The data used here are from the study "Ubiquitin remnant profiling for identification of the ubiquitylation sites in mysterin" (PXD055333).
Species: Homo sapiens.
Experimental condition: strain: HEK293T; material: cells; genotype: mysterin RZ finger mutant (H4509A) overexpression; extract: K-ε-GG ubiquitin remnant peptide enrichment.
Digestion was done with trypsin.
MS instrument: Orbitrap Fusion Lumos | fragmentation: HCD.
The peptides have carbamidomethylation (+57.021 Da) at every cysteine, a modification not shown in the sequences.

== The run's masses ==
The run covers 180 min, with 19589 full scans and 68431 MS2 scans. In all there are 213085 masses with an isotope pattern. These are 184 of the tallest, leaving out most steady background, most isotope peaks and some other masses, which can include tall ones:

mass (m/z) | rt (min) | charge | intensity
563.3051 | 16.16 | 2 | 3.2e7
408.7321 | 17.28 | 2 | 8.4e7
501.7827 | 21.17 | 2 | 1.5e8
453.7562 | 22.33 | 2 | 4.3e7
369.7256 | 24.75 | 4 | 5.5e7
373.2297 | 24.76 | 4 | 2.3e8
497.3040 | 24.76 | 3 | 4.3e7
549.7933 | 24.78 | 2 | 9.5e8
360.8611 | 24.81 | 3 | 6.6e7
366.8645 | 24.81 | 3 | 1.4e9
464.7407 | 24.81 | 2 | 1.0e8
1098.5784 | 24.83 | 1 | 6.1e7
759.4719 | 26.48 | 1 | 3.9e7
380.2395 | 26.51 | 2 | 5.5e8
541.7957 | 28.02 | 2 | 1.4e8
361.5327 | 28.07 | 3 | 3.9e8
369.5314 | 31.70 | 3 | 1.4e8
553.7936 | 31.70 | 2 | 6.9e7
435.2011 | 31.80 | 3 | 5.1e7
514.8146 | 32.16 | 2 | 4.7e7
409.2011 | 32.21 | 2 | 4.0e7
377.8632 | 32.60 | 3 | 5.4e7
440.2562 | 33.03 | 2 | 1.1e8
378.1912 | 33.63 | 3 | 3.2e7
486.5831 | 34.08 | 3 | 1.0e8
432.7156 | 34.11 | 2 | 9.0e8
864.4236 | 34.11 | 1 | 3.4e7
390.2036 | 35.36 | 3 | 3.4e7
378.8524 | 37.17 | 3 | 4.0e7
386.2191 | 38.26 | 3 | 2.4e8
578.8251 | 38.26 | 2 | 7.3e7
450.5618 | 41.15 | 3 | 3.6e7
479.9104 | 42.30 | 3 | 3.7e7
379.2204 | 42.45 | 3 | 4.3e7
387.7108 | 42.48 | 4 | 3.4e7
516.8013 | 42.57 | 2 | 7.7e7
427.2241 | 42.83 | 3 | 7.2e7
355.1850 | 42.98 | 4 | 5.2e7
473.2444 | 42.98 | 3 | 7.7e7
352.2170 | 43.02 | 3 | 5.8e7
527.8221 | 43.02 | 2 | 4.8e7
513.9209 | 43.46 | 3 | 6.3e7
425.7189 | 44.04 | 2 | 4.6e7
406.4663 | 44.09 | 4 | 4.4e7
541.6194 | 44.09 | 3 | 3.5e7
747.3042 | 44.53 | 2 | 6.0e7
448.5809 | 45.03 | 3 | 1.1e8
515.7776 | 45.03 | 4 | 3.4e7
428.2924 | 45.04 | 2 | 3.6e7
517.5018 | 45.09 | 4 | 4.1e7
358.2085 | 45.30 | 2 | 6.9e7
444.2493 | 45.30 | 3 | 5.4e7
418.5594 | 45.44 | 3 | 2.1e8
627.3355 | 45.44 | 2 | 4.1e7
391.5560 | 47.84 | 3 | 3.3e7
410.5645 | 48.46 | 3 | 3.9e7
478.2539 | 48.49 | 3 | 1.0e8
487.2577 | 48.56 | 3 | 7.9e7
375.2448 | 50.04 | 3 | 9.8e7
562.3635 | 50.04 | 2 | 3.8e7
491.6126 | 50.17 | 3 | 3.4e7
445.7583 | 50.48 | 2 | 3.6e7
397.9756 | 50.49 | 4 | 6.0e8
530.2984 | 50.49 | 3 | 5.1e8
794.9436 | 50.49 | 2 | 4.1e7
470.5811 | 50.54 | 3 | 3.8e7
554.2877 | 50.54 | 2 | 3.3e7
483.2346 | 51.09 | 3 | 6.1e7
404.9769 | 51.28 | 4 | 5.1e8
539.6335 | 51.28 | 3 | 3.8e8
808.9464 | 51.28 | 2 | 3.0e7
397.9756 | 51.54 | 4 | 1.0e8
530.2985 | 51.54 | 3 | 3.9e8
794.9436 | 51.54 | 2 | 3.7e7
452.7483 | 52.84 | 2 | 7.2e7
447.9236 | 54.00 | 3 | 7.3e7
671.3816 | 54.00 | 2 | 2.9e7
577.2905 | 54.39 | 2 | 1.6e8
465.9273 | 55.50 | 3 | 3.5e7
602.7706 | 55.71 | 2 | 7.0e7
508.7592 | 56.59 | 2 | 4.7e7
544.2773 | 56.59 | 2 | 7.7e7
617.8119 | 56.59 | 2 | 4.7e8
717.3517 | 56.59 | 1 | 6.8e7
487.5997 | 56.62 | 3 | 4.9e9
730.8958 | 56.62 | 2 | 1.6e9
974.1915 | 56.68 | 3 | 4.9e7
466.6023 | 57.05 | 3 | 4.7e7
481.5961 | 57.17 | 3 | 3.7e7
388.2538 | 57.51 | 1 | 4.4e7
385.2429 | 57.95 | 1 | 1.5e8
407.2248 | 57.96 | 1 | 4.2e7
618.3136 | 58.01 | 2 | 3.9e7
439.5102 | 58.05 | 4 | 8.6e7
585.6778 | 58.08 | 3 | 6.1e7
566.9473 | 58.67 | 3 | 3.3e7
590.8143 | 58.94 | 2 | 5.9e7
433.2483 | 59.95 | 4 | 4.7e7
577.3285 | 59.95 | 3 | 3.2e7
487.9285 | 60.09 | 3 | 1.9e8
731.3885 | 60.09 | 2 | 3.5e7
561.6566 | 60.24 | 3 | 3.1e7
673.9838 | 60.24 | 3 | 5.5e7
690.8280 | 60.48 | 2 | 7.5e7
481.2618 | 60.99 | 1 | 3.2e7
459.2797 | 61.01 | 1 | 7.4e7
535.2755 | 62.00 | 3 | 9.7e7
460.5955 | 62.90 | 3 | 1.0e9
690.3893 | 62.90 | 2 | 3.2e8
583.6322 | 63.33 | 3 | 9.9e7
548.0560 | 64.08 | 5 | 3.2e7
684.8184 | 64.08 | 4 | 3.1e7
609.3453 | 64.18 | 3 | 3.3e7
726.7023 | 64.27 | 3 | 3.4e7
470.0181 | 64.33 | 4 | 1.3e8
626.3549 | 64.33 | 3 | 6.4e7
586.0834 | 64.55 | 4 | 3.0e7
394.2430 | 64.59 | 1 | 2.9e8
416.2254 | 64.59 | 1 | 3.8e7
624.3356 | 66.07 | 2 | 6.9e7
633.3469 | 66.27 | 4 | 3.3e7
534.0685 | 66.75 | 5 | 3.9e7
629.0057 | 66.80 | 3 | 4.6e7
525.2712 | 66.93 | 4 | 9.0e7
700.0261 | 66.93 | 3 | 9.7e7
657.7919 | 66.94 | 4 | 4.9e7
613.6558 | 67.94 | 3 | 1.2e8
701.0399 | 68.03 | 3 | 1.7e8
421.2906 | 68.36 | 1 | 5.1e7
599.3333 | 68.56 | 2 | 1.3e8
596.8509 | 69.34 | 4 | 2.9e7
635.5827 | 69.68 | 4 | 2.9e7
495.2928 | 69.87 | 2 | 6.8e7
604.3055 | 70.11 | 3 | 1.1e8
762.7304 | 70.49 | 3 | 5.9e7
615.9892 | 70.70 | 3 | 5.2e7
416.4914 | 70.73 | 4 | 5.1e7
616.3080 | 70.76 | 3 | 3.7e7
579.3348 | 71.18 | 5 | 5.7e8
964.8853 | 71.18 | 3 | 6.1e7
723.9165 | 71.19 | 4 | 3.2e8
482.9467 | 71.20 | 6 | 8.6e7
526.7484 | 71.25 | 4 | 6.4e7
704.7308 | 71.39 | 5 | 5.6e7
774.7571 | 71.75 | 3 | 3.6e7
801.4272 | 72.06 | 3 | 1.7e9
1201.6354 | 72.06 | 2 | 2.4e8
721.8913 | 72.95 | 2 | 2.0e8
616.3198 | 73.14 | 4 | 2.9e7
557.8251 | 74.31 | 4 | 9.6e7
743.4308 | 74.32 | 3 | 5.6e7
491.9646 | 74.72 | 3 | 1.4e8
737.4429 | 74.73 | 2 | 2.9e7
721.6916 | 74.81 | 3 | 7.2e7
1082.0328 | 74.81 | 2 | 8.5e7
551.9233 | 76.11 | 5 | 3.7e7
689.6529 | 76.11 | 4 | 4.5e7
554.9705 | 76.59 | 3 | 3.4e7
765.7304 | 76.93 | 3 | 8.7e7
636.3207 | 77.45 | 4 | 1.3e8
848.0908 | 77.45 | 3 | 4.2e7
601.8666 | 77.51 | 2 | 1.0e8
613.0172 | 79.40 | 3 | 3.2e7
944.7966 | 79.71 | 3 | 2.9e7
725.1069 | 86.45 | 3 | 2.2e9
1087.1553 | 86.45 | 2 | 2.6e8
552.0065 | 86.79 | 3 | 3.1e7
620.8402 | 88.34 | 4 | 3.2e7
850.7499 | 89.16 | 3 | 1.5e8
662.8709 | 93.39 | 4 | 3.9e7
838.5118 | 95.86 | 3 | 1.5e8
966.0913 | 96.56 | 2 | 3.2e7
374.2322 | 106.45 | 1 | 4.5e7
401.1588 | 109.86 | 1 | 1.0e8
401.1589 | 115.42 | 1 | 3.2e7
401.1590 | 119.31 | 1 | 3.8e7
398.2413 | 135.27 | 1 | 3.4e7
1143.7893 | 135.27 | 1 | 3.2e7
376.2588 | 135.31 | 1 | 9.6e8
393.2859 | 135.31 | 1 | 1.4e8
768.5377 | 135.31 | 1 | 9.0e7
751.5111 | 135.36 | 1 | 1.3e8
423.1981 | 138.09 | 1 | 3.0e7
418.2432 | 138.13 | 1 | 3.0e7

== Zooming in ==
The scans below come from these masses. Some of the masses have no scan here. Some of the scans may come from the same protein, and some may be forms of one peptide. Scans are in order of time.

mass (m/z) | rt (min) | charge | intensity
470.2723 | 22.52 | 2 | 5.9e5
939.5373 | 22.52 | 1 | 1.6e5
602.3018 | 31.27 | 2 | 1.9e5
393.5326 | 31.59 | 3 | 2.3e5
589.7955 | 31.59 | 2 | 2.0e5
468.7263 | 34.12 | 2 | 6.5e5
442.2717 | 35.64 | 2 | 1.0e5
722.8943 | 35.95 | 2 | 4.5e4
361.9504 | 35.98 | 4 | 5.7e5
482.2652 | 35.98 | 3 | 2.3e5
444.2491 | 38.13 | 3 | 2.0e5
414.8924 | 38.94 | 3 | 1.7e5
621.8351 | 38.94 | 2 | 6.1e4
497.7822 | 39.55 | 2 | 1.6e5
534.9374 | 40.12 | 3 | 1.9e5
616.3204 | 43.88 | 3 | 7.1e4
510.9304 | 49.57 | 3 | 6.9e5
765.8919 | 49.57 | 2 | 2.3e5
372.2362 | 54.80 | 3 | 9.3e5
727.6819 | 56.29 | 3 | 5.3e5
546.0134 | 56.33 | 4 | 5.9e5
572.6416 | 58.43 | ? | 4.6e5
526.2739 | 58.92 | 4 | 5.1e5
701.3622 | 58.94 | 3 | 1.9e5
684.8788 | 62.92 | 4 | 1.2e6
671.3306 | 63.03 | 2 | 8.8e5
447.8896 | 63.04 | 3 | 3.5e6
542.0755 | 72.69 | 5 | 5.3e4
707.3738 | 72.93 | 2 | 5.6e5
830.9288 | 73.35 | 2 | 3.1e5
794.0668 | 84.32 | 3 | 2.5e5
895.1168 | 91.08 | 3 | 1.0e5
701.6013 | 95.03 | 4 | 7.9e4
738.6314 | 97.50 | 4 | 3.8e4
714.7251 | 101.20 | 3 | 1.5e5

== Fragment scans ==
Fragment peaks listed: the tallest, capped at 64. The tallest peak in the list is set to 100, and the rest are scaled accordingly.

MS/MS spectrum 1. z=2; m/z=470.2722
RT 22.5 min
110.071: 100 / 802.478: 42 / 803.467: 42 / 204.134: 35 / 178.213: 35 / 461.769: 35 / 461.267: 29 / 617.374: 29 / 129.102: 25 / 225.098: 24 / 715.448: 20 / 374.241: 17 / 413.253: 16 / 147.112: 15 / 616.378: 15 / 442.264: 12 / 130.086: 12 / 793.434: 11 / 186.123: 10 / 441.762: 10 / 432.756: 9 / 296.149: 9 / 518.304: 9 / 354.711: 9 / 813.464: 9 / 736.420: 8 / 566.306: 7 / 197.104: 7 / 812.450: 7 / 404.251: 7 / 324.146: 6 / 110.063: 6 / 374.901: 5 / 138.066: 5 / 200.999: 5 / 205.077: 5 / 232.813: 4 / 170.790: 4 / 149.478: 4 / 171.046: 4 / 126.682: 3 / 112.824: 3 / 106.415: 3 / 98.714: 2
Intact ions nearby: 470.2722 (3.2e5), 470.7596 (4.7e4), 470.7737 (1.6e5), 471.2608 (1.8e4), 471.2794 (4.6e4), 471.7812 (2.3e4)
Peak identities: 147.11 [y1], 204.13 [y2], 374.24 [y4], 616.38 [y5], 715.45 [y6], 802.48 [y7], 225.10 [b2], 566.31 [b4], 793.43 [b7], 129.10 [y1-H2O], 130.09 [y1-NH3], 186.12 [y2-H2O], 197.10 [a2], 461.27 [p-H2O++], 413.25 [int. K[GG]GL], 110.07 [H immonium]
Matches:
#1 HSVK[GG]GLGK (0.99)
From: Poly [ADP-ribose] polymerase 1 (PARP1, P09874)

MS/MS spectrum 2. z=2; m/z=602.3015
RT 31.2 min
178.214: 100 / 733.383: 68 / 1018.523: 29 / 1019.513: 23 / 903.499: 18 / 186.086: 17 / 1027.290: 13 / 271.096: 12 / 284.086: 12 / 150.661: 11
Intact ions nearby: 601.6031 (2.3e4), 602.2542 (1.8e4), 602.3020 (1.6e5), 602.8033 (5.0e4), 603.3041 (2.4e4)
Peak identities: 733.38 [y6], 903.50 [y8], 1018.52 [y9], 186.09 [b2], 284.09 [b3-NH3]
Matches:
#1 GQDGIGSK[GG]AEK (0.75)
#2 GQDGIGSKAEK[GG] (0.15)
These differ only in where the modification sits.
From: Poly [ADP-ribose] polymerase 1 (PARP1, P09874)

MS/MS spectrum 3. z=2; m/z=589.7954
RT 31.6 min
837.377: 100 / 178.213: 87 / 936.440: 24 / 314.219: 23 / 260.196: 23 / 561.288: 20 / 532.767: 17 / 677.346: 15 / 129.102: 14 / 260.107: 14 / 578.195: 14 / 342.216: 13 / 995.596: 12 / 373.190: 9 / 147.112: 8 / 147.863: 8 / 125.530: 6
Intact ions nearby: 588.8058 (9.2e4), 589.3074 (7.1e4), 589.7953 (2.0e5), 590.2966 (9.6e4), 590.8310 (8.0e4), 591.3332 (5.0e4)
Peak identities: 147.11 [y1], 260.20 [y2], 677.35 [y6], 837.38 [y7], 936.44 [y8], 342.22 [b2], 129.10 [y1-H2O], 314.22 [a2], 260.11 [int. VC]
Matches:
#1 K[GG]VCSTNDLK (0.99)
From: Poly [ADP-ribose] polymerase 1 (PARP1, P09874)

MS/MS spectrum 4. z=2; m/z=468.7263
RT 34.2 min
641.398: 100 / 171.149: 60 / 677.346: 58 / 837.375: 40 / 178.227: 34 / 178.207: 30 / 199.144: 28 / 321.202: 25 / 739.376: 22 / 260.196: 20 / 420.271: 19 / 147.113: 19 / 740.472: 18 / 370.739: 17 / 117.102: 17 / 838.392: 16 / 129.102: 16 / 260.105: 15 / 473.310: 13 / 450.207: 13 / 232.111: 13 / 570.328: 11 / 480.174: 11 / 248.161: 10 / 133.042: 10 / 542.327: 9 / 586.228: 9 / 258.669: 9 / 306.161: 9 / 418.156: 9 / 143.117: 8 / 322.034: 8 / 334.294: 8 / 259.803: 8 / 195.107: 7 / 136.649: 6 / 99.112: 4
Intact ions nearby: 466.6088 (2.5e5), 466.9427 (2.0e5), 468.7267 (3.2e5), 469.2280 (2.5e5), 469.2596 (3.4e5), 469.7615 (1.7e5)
Relative to scan 3, the neutral mass is about 242.14 Da lighter. Recurring here: scan 3's y1, y2, y6 and y7.
Peak identities: 147.11 [y1], 260.20 [y2], 677.35 [y6], 837.38 [y7], 260.11 [b2], 129.10 [y1-H2O], 232.11 [a2], 418.16 [int. STND], 133.04 [C(cam) immonium]
Matches:
#1 VCSTNDLK (0.95)
From: Poly [ADP-ribose] polymerase 1 (PARP1, P09874)

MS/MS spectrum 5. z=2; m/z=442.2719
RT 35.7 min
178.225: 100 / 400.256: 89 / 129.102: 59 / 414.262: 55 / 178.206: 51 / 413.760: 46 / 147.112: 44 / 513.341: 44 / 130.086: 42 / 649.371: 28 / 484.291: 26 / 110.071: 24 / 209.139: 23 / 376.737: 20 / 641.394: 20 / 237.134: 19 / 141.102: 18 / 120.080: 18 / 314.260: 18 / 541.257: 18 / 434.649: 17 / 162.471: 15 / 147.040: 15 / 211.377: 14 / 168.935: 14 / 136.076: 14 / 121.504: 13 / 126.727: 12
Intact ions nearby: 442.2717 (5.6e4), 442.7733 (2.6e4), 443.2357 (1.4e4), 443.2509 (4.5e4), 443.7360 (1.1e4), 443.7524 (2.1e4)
Peak identities: 147.11 [y1], 400.26 [y4], 513.34 [y5], 641.39 [y6], 484.29 [b3], 129.10 [y1-H2O], 130.09 [y1-NH3]
Matches:
#1 K[GG]QLPGVK (0.98)
From: Poly [ADP-ribose] polymerase 1 (PARP1, P09874)

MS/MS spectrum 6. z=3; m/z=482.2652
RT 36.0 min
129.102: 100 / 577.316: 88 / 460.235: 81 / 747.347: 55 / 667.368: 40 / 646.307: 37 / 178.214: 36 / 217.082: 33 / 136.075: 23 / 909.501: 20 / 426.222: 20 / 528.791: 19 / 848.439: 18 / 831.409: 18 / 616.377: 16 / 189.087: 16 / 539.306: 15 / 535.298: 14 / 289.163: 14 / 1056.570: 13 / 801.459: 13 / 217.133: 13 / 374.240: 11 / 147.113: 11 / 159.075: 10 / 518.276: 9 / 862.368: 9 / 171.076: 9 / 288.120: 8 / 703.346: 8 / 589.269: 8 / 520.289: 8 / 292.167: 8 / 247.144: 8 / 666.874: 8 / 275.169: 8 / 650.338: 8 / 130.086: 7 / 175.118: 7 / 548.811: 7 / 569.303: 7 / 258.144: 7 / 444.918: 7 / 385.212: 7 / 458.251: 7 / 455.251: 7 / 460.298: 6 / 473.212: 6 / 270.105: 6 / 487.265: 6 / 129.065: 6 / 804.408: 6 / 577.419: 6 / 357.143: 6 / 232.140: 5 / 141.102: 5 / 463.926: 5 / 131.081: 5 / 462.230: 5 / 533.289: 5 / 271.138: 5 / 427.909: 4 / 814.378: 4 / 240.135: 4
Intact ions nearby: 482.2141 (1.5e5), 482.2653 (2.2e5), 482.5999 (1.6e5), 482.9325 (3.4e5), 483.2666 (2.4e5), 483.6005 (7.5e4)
Peak identities: 175.12 [y1], 289.16 [y2], 426.22 [y3], 539.31 [y4], 667.37 [y5], 909.50 [y6], 455.25 [y6++], 1056.57 [y7], 528.79 [y7++], 577.32 [y8++], 385.21 [y8+++], 427.91 [y9+++], 292.17 [b2], 650.34 [y5-NH3], 518.28 [b4-H2O], 487.27 [int. PFK[GG]], 136.08 [Y immonium]
Matches:
#1 YKPFK[GG]QLHNR (0.99)
From: Poly [ADP-ribose] polymerase 1 (PARP1, P09874)

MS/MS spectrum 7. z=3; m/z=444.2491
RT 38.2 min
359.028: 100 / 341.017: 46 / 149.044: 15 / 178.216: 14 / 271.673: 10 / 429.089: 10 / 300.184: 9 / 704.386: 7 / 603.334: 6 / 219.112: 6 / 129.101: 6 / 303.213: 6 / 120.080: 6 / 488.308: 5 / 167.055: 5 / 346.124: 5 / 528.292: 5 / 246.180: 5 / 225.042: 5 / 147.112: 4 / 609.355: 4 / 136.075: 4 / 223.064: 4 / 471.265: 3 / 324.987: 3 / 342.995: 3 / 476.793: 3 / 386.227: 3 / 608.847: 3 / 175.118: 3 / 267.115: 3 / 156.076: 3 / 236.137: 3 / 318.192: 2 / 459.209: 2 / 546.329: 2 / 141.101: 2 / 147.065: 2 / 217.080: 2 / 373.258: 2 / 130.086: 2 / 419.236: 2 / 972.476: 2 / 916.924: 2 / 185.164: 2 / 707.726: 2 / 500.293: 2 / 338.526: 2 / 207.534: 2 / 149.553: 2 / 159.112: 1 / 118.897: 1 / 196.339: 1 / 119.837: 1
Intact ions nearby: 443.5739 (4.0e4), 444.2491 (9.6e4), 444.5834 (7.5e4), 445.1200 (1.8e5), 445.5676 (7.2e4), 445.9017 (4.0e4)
Peak identities: 147.11 [y1], 246.18 [y2], 488.31 [y4], 603.33 [y5], 704.39 [y6], 528.29 [b3], 972.48 [b7], 129.10 [y1-H2O], 130.09 [y1-NH3], 609.36 [b4-H2O], 500.29 [a3]
Matches:
#1 RK[GG]EVTDEIVK (0.90)
From: Tryptophan--tRNA ligase, cytoplasmic (WARS1, P23381)

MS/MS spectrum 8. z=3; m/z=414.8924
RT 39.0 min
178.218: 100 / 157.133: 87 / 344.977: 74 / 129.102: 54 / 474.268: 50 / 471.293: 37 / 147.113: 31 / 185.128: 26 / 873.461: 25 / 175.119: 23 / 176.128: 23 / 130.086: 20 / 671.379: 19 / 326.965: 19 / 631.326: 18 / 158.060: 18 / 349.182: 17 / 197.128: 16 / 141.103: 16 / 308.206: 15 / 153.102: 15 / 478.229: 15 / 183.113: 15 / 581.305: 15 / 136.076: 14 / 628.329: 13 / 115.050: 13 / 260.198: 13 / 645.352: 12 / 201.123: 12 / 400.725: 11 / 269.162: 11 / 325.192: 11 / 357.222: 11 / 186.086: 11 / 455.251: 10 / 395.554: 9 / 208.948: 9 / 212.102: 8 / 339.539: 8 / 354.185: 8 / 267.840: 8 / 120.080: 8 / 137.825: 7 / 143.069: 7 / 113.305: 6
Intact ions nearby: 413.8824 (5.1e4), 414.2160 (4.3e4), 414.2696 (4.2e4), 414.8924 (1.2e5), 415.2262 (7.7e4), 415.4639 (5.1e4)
Peak identities: 147.11 [y1], 260.20 [y2], 471.29 [y4], 631.33 [y5], 873.46 [y6], 185.13 [b2], 129.10 [y1-H2O], 130.09 [y1-NH3], 157.13 [a2]
Matches:
#1 ALGQK[GG]CPNLK (0.99)
From: F-box/LRR-repeat protein 12 (FBXL12, Q9NXK8)

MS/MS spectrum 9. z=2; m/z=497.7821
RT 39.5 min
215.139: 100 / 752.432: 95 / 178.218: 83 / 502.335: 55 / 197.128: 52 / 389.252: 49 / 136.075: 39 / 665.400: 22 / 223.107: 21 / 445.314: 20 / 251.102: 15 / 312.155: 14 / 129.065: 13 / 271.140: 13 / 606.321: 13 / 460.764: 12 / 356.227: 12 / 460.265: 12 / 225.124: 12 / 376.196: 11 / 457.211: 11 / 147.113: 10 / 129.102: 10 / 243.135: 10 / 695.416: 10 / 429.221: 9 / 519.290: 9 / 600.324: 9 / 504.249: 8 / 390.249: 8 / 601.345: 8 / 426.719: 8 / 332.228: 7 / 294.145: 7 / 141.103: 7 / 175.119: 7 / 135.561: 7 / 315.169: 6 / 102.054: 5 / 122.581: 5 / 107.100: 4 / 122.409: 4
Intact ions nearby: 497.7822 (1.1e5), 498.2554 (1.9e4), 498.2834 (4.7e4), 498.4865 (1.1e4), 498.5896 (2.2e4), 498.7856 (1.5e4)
Peak identities: 147.11 [y1], 389.25 [y2], 502.34 [y3], 665.40 [y4], 752.43 [y5], 243.14 [b2], 606.32 [b5], 129.10 [y1-H2O], 225.12 [b2-H2O], 312.16 [b3-H2O], 102.05 [a1], 215.14 [a2], 223.11 [int. SY-CO], 251.10 [int. SY], 356.23 [int. LK[GG]], 519.29 [int. YLK[GG]], 136.08 [Y immonium]
Matches:
#1 EISYLK[GG]K (0.85)
#2 none of these (0.15)
From: Poly [ADP-ribose] polymerase 1 (PARP1, P09874)

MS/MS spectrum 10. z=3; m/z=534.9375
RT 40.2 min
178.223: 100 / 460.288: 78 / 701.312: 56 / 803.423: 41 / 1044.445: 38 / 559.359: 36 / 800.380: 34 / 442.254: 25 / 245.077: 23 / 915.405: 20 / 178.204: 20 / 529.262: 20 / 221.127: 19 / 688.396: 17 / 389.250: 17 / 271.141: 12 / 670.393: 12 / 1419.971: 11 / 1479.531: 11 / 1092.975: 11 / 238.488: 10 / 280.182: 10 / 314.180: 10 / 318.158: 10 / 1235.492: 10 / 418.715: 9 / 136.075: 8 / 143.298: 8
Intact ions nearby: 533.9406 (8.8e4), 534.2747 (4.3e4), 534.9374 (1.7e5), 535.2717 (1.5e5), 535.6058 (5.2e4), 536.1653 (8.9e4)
Peak identities: 389.25 [y2], 460.29 [y3], 559.36 [y4], 280.18 [y4++], 688.40 [y5], 803.42 [y6], 529.26 [b5], 701.31 [b7], 800.38 [b8], 915.41 [b9], 1044.45 [b10], 670.39 [y5-H2O], 245.08 [int. DE], 314.18 [int. AK[GG]]
Matches:
#1 KGDEVDGVDEVAK[GG]K (0.90)
#2 KGDEVDGVDEVAKK[GG] (0.05)
These differ only in where the modification sits.
From: Poly [ADP-ribose] polymerase 1 (PARP1, P09874)

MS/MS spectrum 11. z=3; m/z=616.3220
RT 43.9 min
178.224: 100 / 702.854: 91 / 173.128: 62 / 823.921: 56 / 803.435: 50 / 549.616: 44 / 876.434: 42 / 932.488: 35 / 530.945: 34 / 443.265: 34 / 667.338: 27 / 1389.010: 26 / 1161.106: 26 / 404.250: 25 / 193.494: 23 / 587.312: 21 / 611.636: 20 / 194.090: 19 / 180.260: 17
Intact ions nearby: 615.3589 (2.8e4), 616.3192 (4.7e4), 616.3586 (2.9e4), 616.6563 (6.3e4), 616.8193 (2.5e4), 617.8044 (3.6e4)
Peak identities: 404.25 [y4], 876.43 [y8], 667.34 [y13++], 702.85 [y14++], 823.92 [y15++], 549.62 [y15+++], 587.31 [y16+++], 443.27 [b3], 173.13 [a2]
Matches:
#1 SLK[GG]AGNASKDEIDSAVK (0.90)
From: Tryptophan--tRNA ligase, cytoplasmic (WARS1, P23381)

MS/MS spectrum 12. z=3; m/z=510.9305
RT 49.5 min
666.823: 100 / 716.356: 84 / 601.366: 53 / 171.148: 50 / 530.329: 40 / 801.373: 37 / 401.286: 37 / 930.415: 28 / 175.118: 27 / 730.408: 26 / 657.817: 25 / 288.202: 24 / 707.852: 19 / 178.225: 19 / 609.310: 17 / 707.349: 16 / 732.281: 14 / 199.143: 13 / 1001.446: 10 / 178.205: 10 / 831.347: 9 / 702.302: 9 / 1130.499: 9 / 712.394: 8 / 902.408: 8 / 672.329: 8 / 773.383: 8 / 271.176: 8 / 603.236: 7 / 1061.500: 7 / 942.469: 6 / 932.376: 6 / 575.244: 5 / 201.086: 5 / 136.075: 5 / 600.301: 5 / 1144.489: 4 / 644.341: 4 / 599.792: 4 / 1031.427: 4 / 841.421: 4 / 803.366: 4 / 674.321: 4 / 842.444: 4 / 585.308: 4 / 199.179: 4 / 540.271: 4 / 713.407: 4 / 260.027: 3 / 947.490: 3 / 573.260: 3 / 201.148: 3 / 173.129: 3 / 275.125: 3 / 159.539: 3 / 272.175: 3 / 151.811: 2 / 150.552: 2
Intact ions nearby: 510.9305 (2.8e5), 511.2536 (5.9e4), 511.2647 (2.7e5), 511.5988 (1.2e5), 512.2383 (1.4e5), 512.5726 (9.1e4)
Peak identities: 175.12 [y1], 288.20 [y2], 401.29 [y3], 201.15 [y3++], 530.33 [y4], 601.37 [y5], 730.41 [y6], 1061.50 [y9], 609.31 [y10++], 666.82 [y11++], 716.36 [y12++], 199.14 [b2], 672.33 [b6], 801.37 [b7], 930.42 [b8], 1001.45 [b9], 1130.50 [b10], 271.18 [y2-NH3], 712.39 [y6-H2O], 600.30 [y10-H2O++], 657.82 [y11-H2O++], 707.35 [y12-H2O++], 171.15 [a2], 773.38 [a7], 201.09 [int. EA], 707.85 [y12-H2O++ isotope]
Matches:
#1 VVDRDSEEAEIIR (0.99)
From: Poly [ADP-ribose] polymerase 1 (PARP1, P09874)

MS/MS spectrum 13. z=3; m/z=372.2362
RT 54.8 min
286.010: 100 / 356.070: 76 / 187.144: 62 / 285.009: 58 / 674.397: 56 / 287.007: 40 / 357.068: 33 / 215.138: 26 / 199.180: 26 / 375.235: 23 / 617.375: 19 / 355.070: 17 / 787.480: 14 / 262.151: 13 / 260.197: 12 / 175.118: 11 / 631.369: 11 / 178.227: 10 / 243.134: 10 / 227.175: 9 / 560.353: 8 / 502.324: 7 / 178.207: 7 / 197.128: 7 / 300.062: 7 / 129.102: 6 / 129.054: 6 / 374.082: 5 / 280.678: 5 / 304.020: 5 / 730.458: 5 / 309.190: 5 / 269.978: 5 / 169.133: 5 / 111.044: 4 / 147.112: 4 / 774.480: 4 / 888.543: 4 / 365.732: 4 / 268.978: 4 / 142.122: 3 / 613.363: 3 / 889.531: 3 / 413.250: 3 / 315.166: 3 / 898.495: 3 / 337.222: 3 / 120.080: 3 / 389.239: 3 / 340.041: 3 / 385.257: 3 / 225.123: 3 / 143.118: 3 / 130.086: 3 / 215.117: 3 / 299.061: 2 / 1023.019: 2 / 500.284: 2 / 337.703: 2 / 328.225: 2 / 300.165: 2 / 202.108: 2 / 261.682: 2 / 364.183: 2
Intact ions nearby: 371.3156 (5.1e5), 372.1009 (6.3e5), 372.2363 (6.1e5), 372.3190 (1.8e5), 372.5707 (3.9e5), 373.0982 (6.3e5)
Peak identities: 175.12 [y1], 262.15 [y2], 375.24 [y3], 617.38 [y4], 309.19 [y4++], 674.40 [y5], 337.70 [y5++], 787.48 [y6], 888.54 [y7], 227.18 [b2], 328.23 [b3], 199.18 [a2], 413.25 [int. LGK[GG]], 500.28 [int. GK[GG]LS]
Matches:
#1 ILTLGK[GG]LSR (0.99)
From: Poly [ADP-ribose] polymerase 1 (PARP1, P09874)

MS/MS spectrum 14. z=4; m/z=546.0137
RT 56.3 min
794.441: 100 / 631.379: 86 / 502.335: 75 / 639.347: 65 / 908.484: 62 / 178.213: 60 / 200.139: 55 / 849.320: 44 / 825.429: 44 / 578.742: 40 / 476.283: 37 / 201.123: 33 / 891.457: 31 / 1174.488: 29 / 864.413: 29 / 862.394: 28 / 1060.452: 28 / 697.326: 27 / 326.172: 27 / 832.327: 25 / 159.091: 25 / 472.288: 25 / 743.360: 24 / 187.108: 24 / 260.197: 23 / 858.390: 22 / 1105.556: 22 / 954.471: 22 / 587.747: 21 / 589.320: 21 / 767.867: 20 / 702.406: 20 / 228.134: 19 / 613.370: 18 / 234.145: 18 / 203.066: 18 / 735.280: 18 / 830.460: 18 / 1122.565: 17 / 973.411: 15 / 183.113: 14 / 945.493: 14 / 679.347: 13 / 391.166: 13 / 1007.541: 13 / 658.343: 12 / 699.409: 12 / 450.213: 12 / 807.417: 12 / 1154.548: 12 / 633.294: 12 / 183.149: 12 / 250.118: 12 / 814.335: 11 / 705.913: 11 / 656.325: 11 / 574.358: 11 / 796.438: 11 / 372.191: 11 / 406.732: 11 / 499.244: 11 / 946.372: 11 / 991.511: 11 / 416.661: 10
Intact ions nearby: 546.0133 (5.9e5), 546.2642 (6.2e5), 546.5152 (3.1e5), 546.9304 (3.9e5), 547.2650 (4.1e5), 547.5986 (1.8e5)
Peak identities: 260.20 [y2], 502.34 [y3], 631.38 [y4], 794.44 [y5], 908.48 [y6], 1007.54 [y7], 849.32 [b9], 946.37 [b10], 1174.49 [b12], 587.75 [b12++], 613.37 [y4-H2O], 891.46 [y6-NH3], 1105.56 [y8-NH3], 658.34 [y10-NH3++], 578.74 [b12-H2O++], 326.17 [int. DPI]
Matches:
#1 GGSDDSSKDPIDVNYEK[GG]LK (0.99)
From: Poly [ADP-ribose] polymerase 1 (PARP1, P09874)

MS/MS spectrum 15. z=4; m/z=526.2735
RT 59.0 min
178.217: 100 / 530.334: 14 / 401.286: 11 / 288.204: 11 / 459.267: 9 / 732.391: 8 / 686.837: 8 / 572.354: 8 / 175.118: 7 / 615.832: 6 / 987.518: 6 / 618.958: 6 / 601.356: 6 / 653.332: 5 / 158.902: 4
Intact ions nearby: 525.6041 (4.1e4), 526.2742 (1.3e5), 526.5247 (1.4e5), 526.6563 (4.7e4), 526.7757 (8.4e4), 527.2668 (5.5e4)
Compared with scan 12, the neutral mass is about 571.30 Da heavier. Shared peaks include that scan's y1, y2, y3, y4 and y5.
Peak identities: 175.12 [y1], 288.20 [y2], 401.29 [y3], 530.33 [y4], 601.36 [y5], 686.84 [b11++]
Matches:
#1 TDIK[GG]VVDRDSEEAEIIR (0.90)
From: Poly [ADP-ribose] polymerase 1 (PARP1, P09874)

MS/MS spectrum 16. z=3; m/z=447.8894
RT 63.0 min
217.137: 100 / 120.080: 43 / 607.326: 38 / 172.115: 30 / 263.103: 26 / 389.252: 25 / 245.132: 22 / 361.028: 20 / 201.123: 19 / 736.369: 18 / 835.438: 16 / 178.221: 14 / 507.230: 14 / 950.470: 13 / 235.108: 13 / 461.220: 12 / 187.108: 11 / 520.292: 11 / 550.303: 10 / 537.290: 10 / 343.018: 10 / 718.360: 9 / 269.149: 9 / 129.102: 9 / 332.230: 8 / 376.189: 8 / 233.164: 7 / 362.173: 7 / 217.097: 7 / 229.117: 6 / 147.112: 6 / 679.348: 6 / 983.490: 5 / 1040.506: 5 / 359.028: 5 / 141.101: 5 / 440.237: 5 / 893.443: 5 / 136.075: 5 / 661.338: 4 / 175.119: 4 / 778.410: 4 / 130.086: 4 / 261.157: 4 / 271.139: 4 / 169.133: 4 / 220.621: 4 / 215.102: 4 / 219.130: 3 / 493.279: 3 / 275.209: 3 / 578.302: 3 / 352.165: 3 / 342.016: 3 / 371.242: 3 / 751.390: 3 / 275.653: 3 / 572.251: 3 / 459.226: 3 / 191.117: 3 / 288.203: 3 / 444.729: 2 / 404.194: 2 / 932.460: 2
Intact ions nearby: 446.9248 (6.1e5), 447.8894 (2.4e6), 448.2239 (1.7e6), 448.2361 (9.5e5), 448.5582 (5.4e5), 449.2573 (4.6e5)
Peak identities: 147.11 [y1], 389.25 [y2], 520.29 [y3], 607.33 [y4], 736.37 [y5], 835.44 [y6], 950.47 [y7], 245.13 [b2], 507.23 [b4], 129.10 [y1-H2O], 130.09 [y1-NH3], 371.24 [y2-H2O], 718.36 [y5-H2O], 932.46 [y7-H2O], 217.14 [a2], 187.11 [int. DV-CO], 201.12 [int. VE-CO], 215.10 [int. DV], 229.12 [int. VE], 235.11 [int. FD-CO], 263.10 [int. FD], 362.17 [int. FDV], 376.19 [int. IFD], 461.22 [int. SMK[GG]], 120.08 [F immonium]
Matches:
#1 MIFDVESMK[GG]K (0.99)
From: Poly [ADP-ribose] polymerase 1 (PARP1, P09874)

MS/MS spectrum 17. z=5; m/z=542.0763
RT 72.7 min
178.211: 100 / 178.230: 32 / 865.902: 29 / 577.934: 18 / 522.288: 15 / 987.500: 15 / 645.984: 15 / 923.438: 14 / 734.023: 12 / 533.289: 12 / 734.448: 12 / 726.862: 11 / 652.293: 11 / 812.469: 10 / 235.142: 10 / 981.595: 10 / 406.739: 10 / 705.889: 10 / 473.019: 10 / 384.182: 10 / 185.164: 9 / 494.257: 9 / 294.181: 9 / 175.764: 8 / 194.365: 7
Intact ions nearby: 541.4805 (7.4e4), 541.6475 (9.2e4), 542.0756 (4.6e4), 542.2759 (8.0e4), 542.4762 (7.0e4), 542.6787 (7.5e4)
Peak identities: 294.18 [y2], 522.29 [y4], 734.45 [y6], 726.86 [b12++], 865.90 [b14++], 235.14 [a2]
Matches:
#1 YVK[GG]NTHATTHNAYDLEVIDIFK (0.60)
#2 none of these (0.40)
From: Poly [ADP-ribose] polymerase 1 (PARP1, P09874), if the peptide is right

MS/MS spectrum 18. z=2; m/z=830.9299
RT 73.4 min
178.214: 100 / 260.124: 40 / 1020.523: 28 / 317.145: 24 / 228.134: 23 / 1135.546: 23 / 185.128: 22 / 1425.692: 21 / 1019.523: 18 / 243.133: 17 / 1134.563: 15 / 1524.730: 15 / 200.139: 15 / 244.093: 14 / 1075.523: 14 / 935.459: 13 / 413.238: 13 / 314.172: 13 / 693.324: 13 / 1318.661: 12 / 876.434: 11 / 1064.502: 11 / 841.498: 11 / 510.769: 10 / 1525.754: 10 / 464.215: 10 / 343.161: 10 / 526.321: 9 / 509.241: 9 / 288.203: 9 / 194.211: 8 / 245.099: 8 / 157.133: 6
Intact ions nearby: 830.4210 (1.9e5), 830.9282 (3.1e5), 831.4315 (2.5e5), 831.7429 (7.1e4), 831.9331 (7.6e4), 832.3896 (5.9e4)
Peak identities: 260.12 [y3], 317.15 [y4], 464.22 [y5], 693.32 [y8], 935.46 [y9], 1064.50 [y10], 1135.55 [y11], 185.13 [b2], 526.32 [b5], 157.13 [a2], 314.17 [int. ALE], 413.24 [int. ALEV]
Matches:
#1 LALEVAEK[GG]AGTFGPGS (0.98)
From: Trafficking protein particle complex subunit 4 (TRAPPC4, Q9Y296)

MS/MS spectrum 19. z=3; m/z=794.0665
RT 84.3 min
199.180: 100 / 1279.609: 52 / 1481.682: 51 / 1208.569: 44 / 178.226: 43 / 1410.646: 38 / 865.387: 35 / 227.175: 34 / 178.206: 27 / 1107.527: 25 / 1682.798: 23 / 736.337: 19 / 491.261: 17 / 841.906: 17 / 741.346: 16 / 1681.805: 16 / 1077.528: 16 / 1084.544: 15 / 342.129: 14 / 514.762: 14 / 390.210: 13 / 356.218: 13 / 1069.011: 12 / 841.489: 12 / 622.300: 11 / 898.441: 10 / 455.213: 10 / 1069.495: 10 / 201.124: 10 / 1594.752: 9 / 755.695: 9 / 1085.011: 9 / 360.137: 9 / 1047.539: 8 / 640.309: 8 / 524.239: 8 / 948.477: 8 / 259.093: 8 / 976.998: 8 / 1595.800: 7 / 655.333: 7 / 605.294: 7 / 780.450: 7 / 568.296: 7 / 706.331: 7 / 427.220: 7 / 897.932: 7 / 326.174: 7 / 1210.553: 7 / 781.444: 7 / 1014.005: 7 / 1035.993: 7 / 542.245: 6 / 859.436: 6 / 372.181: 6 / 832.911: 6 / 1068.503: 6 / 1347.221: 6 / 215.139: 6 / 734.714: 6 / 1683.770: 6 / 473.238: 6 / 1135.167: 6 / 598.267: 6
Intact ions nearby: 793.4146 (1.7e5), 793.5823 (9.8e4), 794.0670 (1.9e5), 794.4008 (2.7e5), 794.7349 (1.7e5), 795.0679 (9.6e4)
Peak identities: 390.21 [y3], 491.26 [y4], 622.30 [y5], 736.34 [y6], 865.39 [y7], 1107.53 [y8], 1208.57 [y9], 1279.61 [y10], 640.31 [y10++], 1410.65 [y11], 1481.68 [y12], 741.35 [y12++], 1594.75 [y13], 1681.81 [y14], 897.93 [y15++], 948.48 [y16++], 1077.53 [y18++], 227.18 [b2], 356.22 [b3], 473.24 [y4-H2O], 1068.50 [y18-H2O++], 1069.01 [y18-NH3++], 568.30 [b5-H2O], 199.18 [a2], 201.12 [int. IS], 215.14 [int. TI], 259.09 [int. EE], 898.44 [y15++ isotope], 1682.80 [y14 isotope]
Matches:
#1 LIEETISIAMATK[GG]ENMTSQR (0.99)
From: Golgi SNAP receptor complex member 1 (GOSR1, O95249)

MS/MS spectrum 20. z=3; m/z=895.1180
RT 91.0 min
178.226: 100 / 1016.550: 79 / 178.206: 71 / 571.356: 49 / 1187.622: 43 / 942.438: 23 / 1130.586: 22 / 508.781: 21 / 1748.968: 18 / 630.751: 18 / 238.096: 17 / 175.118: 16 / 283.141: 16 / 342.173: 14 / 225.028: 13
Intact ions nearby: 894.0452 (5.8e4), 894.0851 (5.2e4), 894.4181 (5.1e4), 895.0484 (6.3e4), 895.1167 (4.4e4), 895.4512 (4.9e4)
Peak identities: 175.12 [y1], 571.36 [y5], 1016.55 [y9], 508.78 [y9++], 1130.59 [y10], 1187.62 [y11], 283.14 [int. NPA]
Matches:
#1 YTADGK[GG]EVLEYLGNPANYPVSIR (0.60)
#2 none of these (0.40)
From: Trafficking protein particle complex subunit 4 (TRAPPC4, Q9Y296), if the peptide is right

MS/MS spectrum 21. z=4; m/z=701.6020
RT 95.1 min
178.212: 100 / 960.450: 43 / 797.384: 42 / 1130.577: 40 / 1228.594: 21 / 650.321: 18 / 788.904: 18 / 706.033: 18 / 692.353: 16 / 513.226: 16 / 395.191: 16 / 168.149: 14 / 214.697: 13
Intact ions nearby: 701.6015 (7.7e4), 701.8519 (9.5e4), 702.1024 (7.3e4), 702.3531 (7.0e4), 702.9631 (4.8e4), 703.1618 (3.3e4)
Peak identities: 650.32 [y6], 797.38 [y7], 960.45 [y8], 1130.58 [y10], 788.90 [y13++], 395.19 [int. APPE]
Matches:
#1 IAPPEAPVTGYMFGK[GG]GIYFADMVSK (0.60)
#2 none of these (0.40)
From: Poly [ADP-ribose] polymerase 1 (PARP1, P09874), if the peptide is right

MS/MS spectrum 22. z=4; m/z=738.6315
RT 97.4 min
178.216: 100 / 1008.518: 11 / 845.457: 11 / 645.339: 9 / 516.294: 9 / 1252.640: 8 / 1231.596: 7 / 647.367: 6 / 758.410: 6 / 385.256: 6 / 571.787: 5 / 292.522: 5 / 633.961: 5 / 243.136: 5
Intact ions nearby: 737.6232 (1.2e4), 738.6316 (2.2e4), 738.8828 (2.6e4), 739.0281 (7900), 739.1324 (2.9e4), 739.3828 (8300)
Peak identities: 385.26 [y3], 516.29 [y4], 645.34 [y5], 845.46 [y7], 1008.52 [y8], 1252.64 [y10]
Matches:
#1 KIYEIYSDFALK[GG]NPFYSLEMPIR (0.50)
#2 K[GG]IYEIYSDFALKNPFYSLEMPIR (0.40)
These differ only in where the modification sits.
From: Trafficking protein particle complex subunit 4 (TRAPPC4, Q9Y296)

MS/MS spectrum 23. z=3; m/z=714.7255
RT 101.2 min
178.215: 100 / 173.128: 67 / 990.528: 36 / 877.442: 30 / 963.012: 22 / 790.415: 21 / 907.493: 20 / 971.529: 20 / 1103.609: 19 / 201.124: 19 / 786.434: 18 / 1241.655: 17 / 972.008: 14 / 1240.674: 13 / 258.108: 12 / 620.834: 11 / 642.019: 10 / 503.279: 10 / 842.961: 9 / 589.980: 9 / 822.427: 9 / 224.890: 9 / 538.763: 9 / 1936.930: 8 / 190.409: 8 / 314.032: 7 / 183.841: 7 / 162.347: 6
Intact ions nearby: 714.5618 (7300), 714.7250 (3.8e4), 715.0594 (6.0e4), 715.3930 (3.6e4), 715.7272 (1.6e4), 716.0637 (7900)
Peak identities: 503.28 [y5], 790.42 [y7], 877.44 [y8], 990.53 [y9], 1103.61 [y10], 1240.67 [y11], 620.83 [y11++], 786.43 [y14++], 842.96 [y15++], 907.49 [y16++], 971.53 [y17++], 201.12 [b2], 963.01 [y17-NH3++], 173.13 [a2], 258.11 [int. QE]
Matches:
#1 SLQELFLAHILSPW[Trp->Kynurenin]GAEVK (0.85)
#2 none of these (0.15)
From: Poly [ADP-ribose] polymerase 1 (PARP1, P09874)

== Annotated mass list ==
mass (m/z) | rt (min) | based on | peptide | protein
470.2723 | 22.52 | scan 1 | HSVK[GG]GLGK | PARP1
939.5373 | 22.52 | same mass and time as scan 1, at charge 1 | HSVK[GG]GLGK | PARP1
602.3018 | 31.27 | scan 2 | GQDGIGSK[GG]AEK (site uncertain) | PARP1
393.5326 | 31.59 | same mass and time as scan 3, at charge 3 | K[GG]VCSTNDLK | PARP1
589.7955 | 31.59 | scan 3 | K[GG]VCSTNDLK | PARP1
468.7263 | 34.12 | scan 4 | VCSTNDLK | PARP1
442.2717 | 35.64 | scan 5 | K[GG]QLPGVK | PARP1
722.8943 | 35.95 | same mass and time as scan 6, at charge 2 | YKPFK[GG]QLHNR | PARP1
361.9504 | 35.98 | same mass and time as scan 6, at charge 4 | YKPFK[GG]QLHNR | PARP1
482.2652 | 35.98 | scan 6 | YKPFK[GG]QLHNR | PARP1
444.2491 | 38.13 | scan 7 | RK[GG]EVTDEIVK | WARS1
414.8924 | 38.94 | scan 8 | ALGQK[GG]CPNLK | FBXL12
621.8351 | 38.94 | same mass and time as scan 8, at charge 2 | ALGQK[GG]CPNLK | FBXL12
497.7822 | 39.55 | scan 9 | EISYLK[GG]K | PARP1
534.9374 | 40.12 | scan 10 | KGDEVDGVDEVAK[GG]K (site uncertain) | PARP1
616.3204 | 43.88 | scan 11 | SLK[GG]AGNASKDEIDSAVK | WARS1
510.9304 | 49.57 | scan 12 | VVDRDSEEAEIIR | PARP1
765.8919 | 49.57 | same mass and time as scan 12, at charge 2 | VVDRDSEEAEIIR | PARP1
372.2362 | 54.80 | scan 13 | ILTLGK[GG]LSR | PARP1
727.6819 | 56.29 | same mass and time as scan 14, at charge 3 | GGSDDSSKDPIDVNYEK[GG]LK | PARP1
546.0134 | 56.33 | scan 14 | GGSDDSSKDPIDVNYEK[GG]LK | PARP1
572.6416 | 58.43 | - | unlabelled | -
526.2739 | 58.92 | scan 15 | TDIK[GG]VVDRDSEEAEIIR | PARP1
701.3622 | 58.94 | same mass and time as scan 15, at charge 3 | TDIK[GG]VVDRDSEEAEIIR | PARP1
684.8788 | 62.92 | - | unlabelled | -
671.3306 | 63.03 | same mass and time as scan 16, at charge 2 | MIFDVESMK[GG]K | PARP1
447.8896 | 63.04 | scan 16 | MIFDVESMK[GG]K | PARP1
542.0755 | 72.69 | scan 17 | YVK[GG]NTHATTHNAYDLEVIDIFK (uncertain) | PARP1, if the peptide is right
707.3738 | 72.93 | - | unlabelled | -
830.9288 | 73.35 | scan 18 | LALEVAEK[GG]AGTFGPGS | TRAPPC4
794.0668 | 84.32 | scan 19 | LIEETISIAMATK[GG]ENMTSQR | GOSR1
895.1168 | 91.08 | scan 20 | YTADGK[GG]EVLEYLGNPANYPVSIR (uncertain) | TRAPPC4, if the peptide is right
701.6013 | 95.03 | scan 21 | IAPPEAPVTGYMFGK[GG]GIYFADMVSK (uncertain) | PARP1, if the peptide is right
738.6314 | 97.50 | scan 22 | KIYEIYSDFALK[GG]NPFYSLEMPIR (site uncertain) | TRAPPC4
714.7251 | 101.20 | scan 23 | SLQELFLAHILSPW[Trp->Kynurenin]GAEVK | PARP1

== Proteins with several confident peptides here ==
- Scans 1, 2, 3, 4, 5, 6, 9, 10, 12, 13, 14, 15, 16 and 23: 14 peptides of Poly [ADP-ribose] polymerase 1 (PARP1, P09874). These scans cover residues 98-108, 197-203, 209-222, 254-262, 341-347, 395-403, 468-486, 675-684, 780-815, 848-857 and 946-953 of its 1014 residues. Scans 17 and 21 may belong here too.
- Scans 7 and 11: 2 peptides of Tryptophan--tRNA ligase, cytoplasmic (WARS1, P23381). These scans cover residues 25-41 and 449-458 of its 471 residues.
- Scans 18 and 22: 2 peptides of Trafficking protein particle complex subunit 4 (TRAPPC4, Q9Y296). These scans cover residues 172-194 and 204-219 of its 219 residues. Scan 20 may belong here too.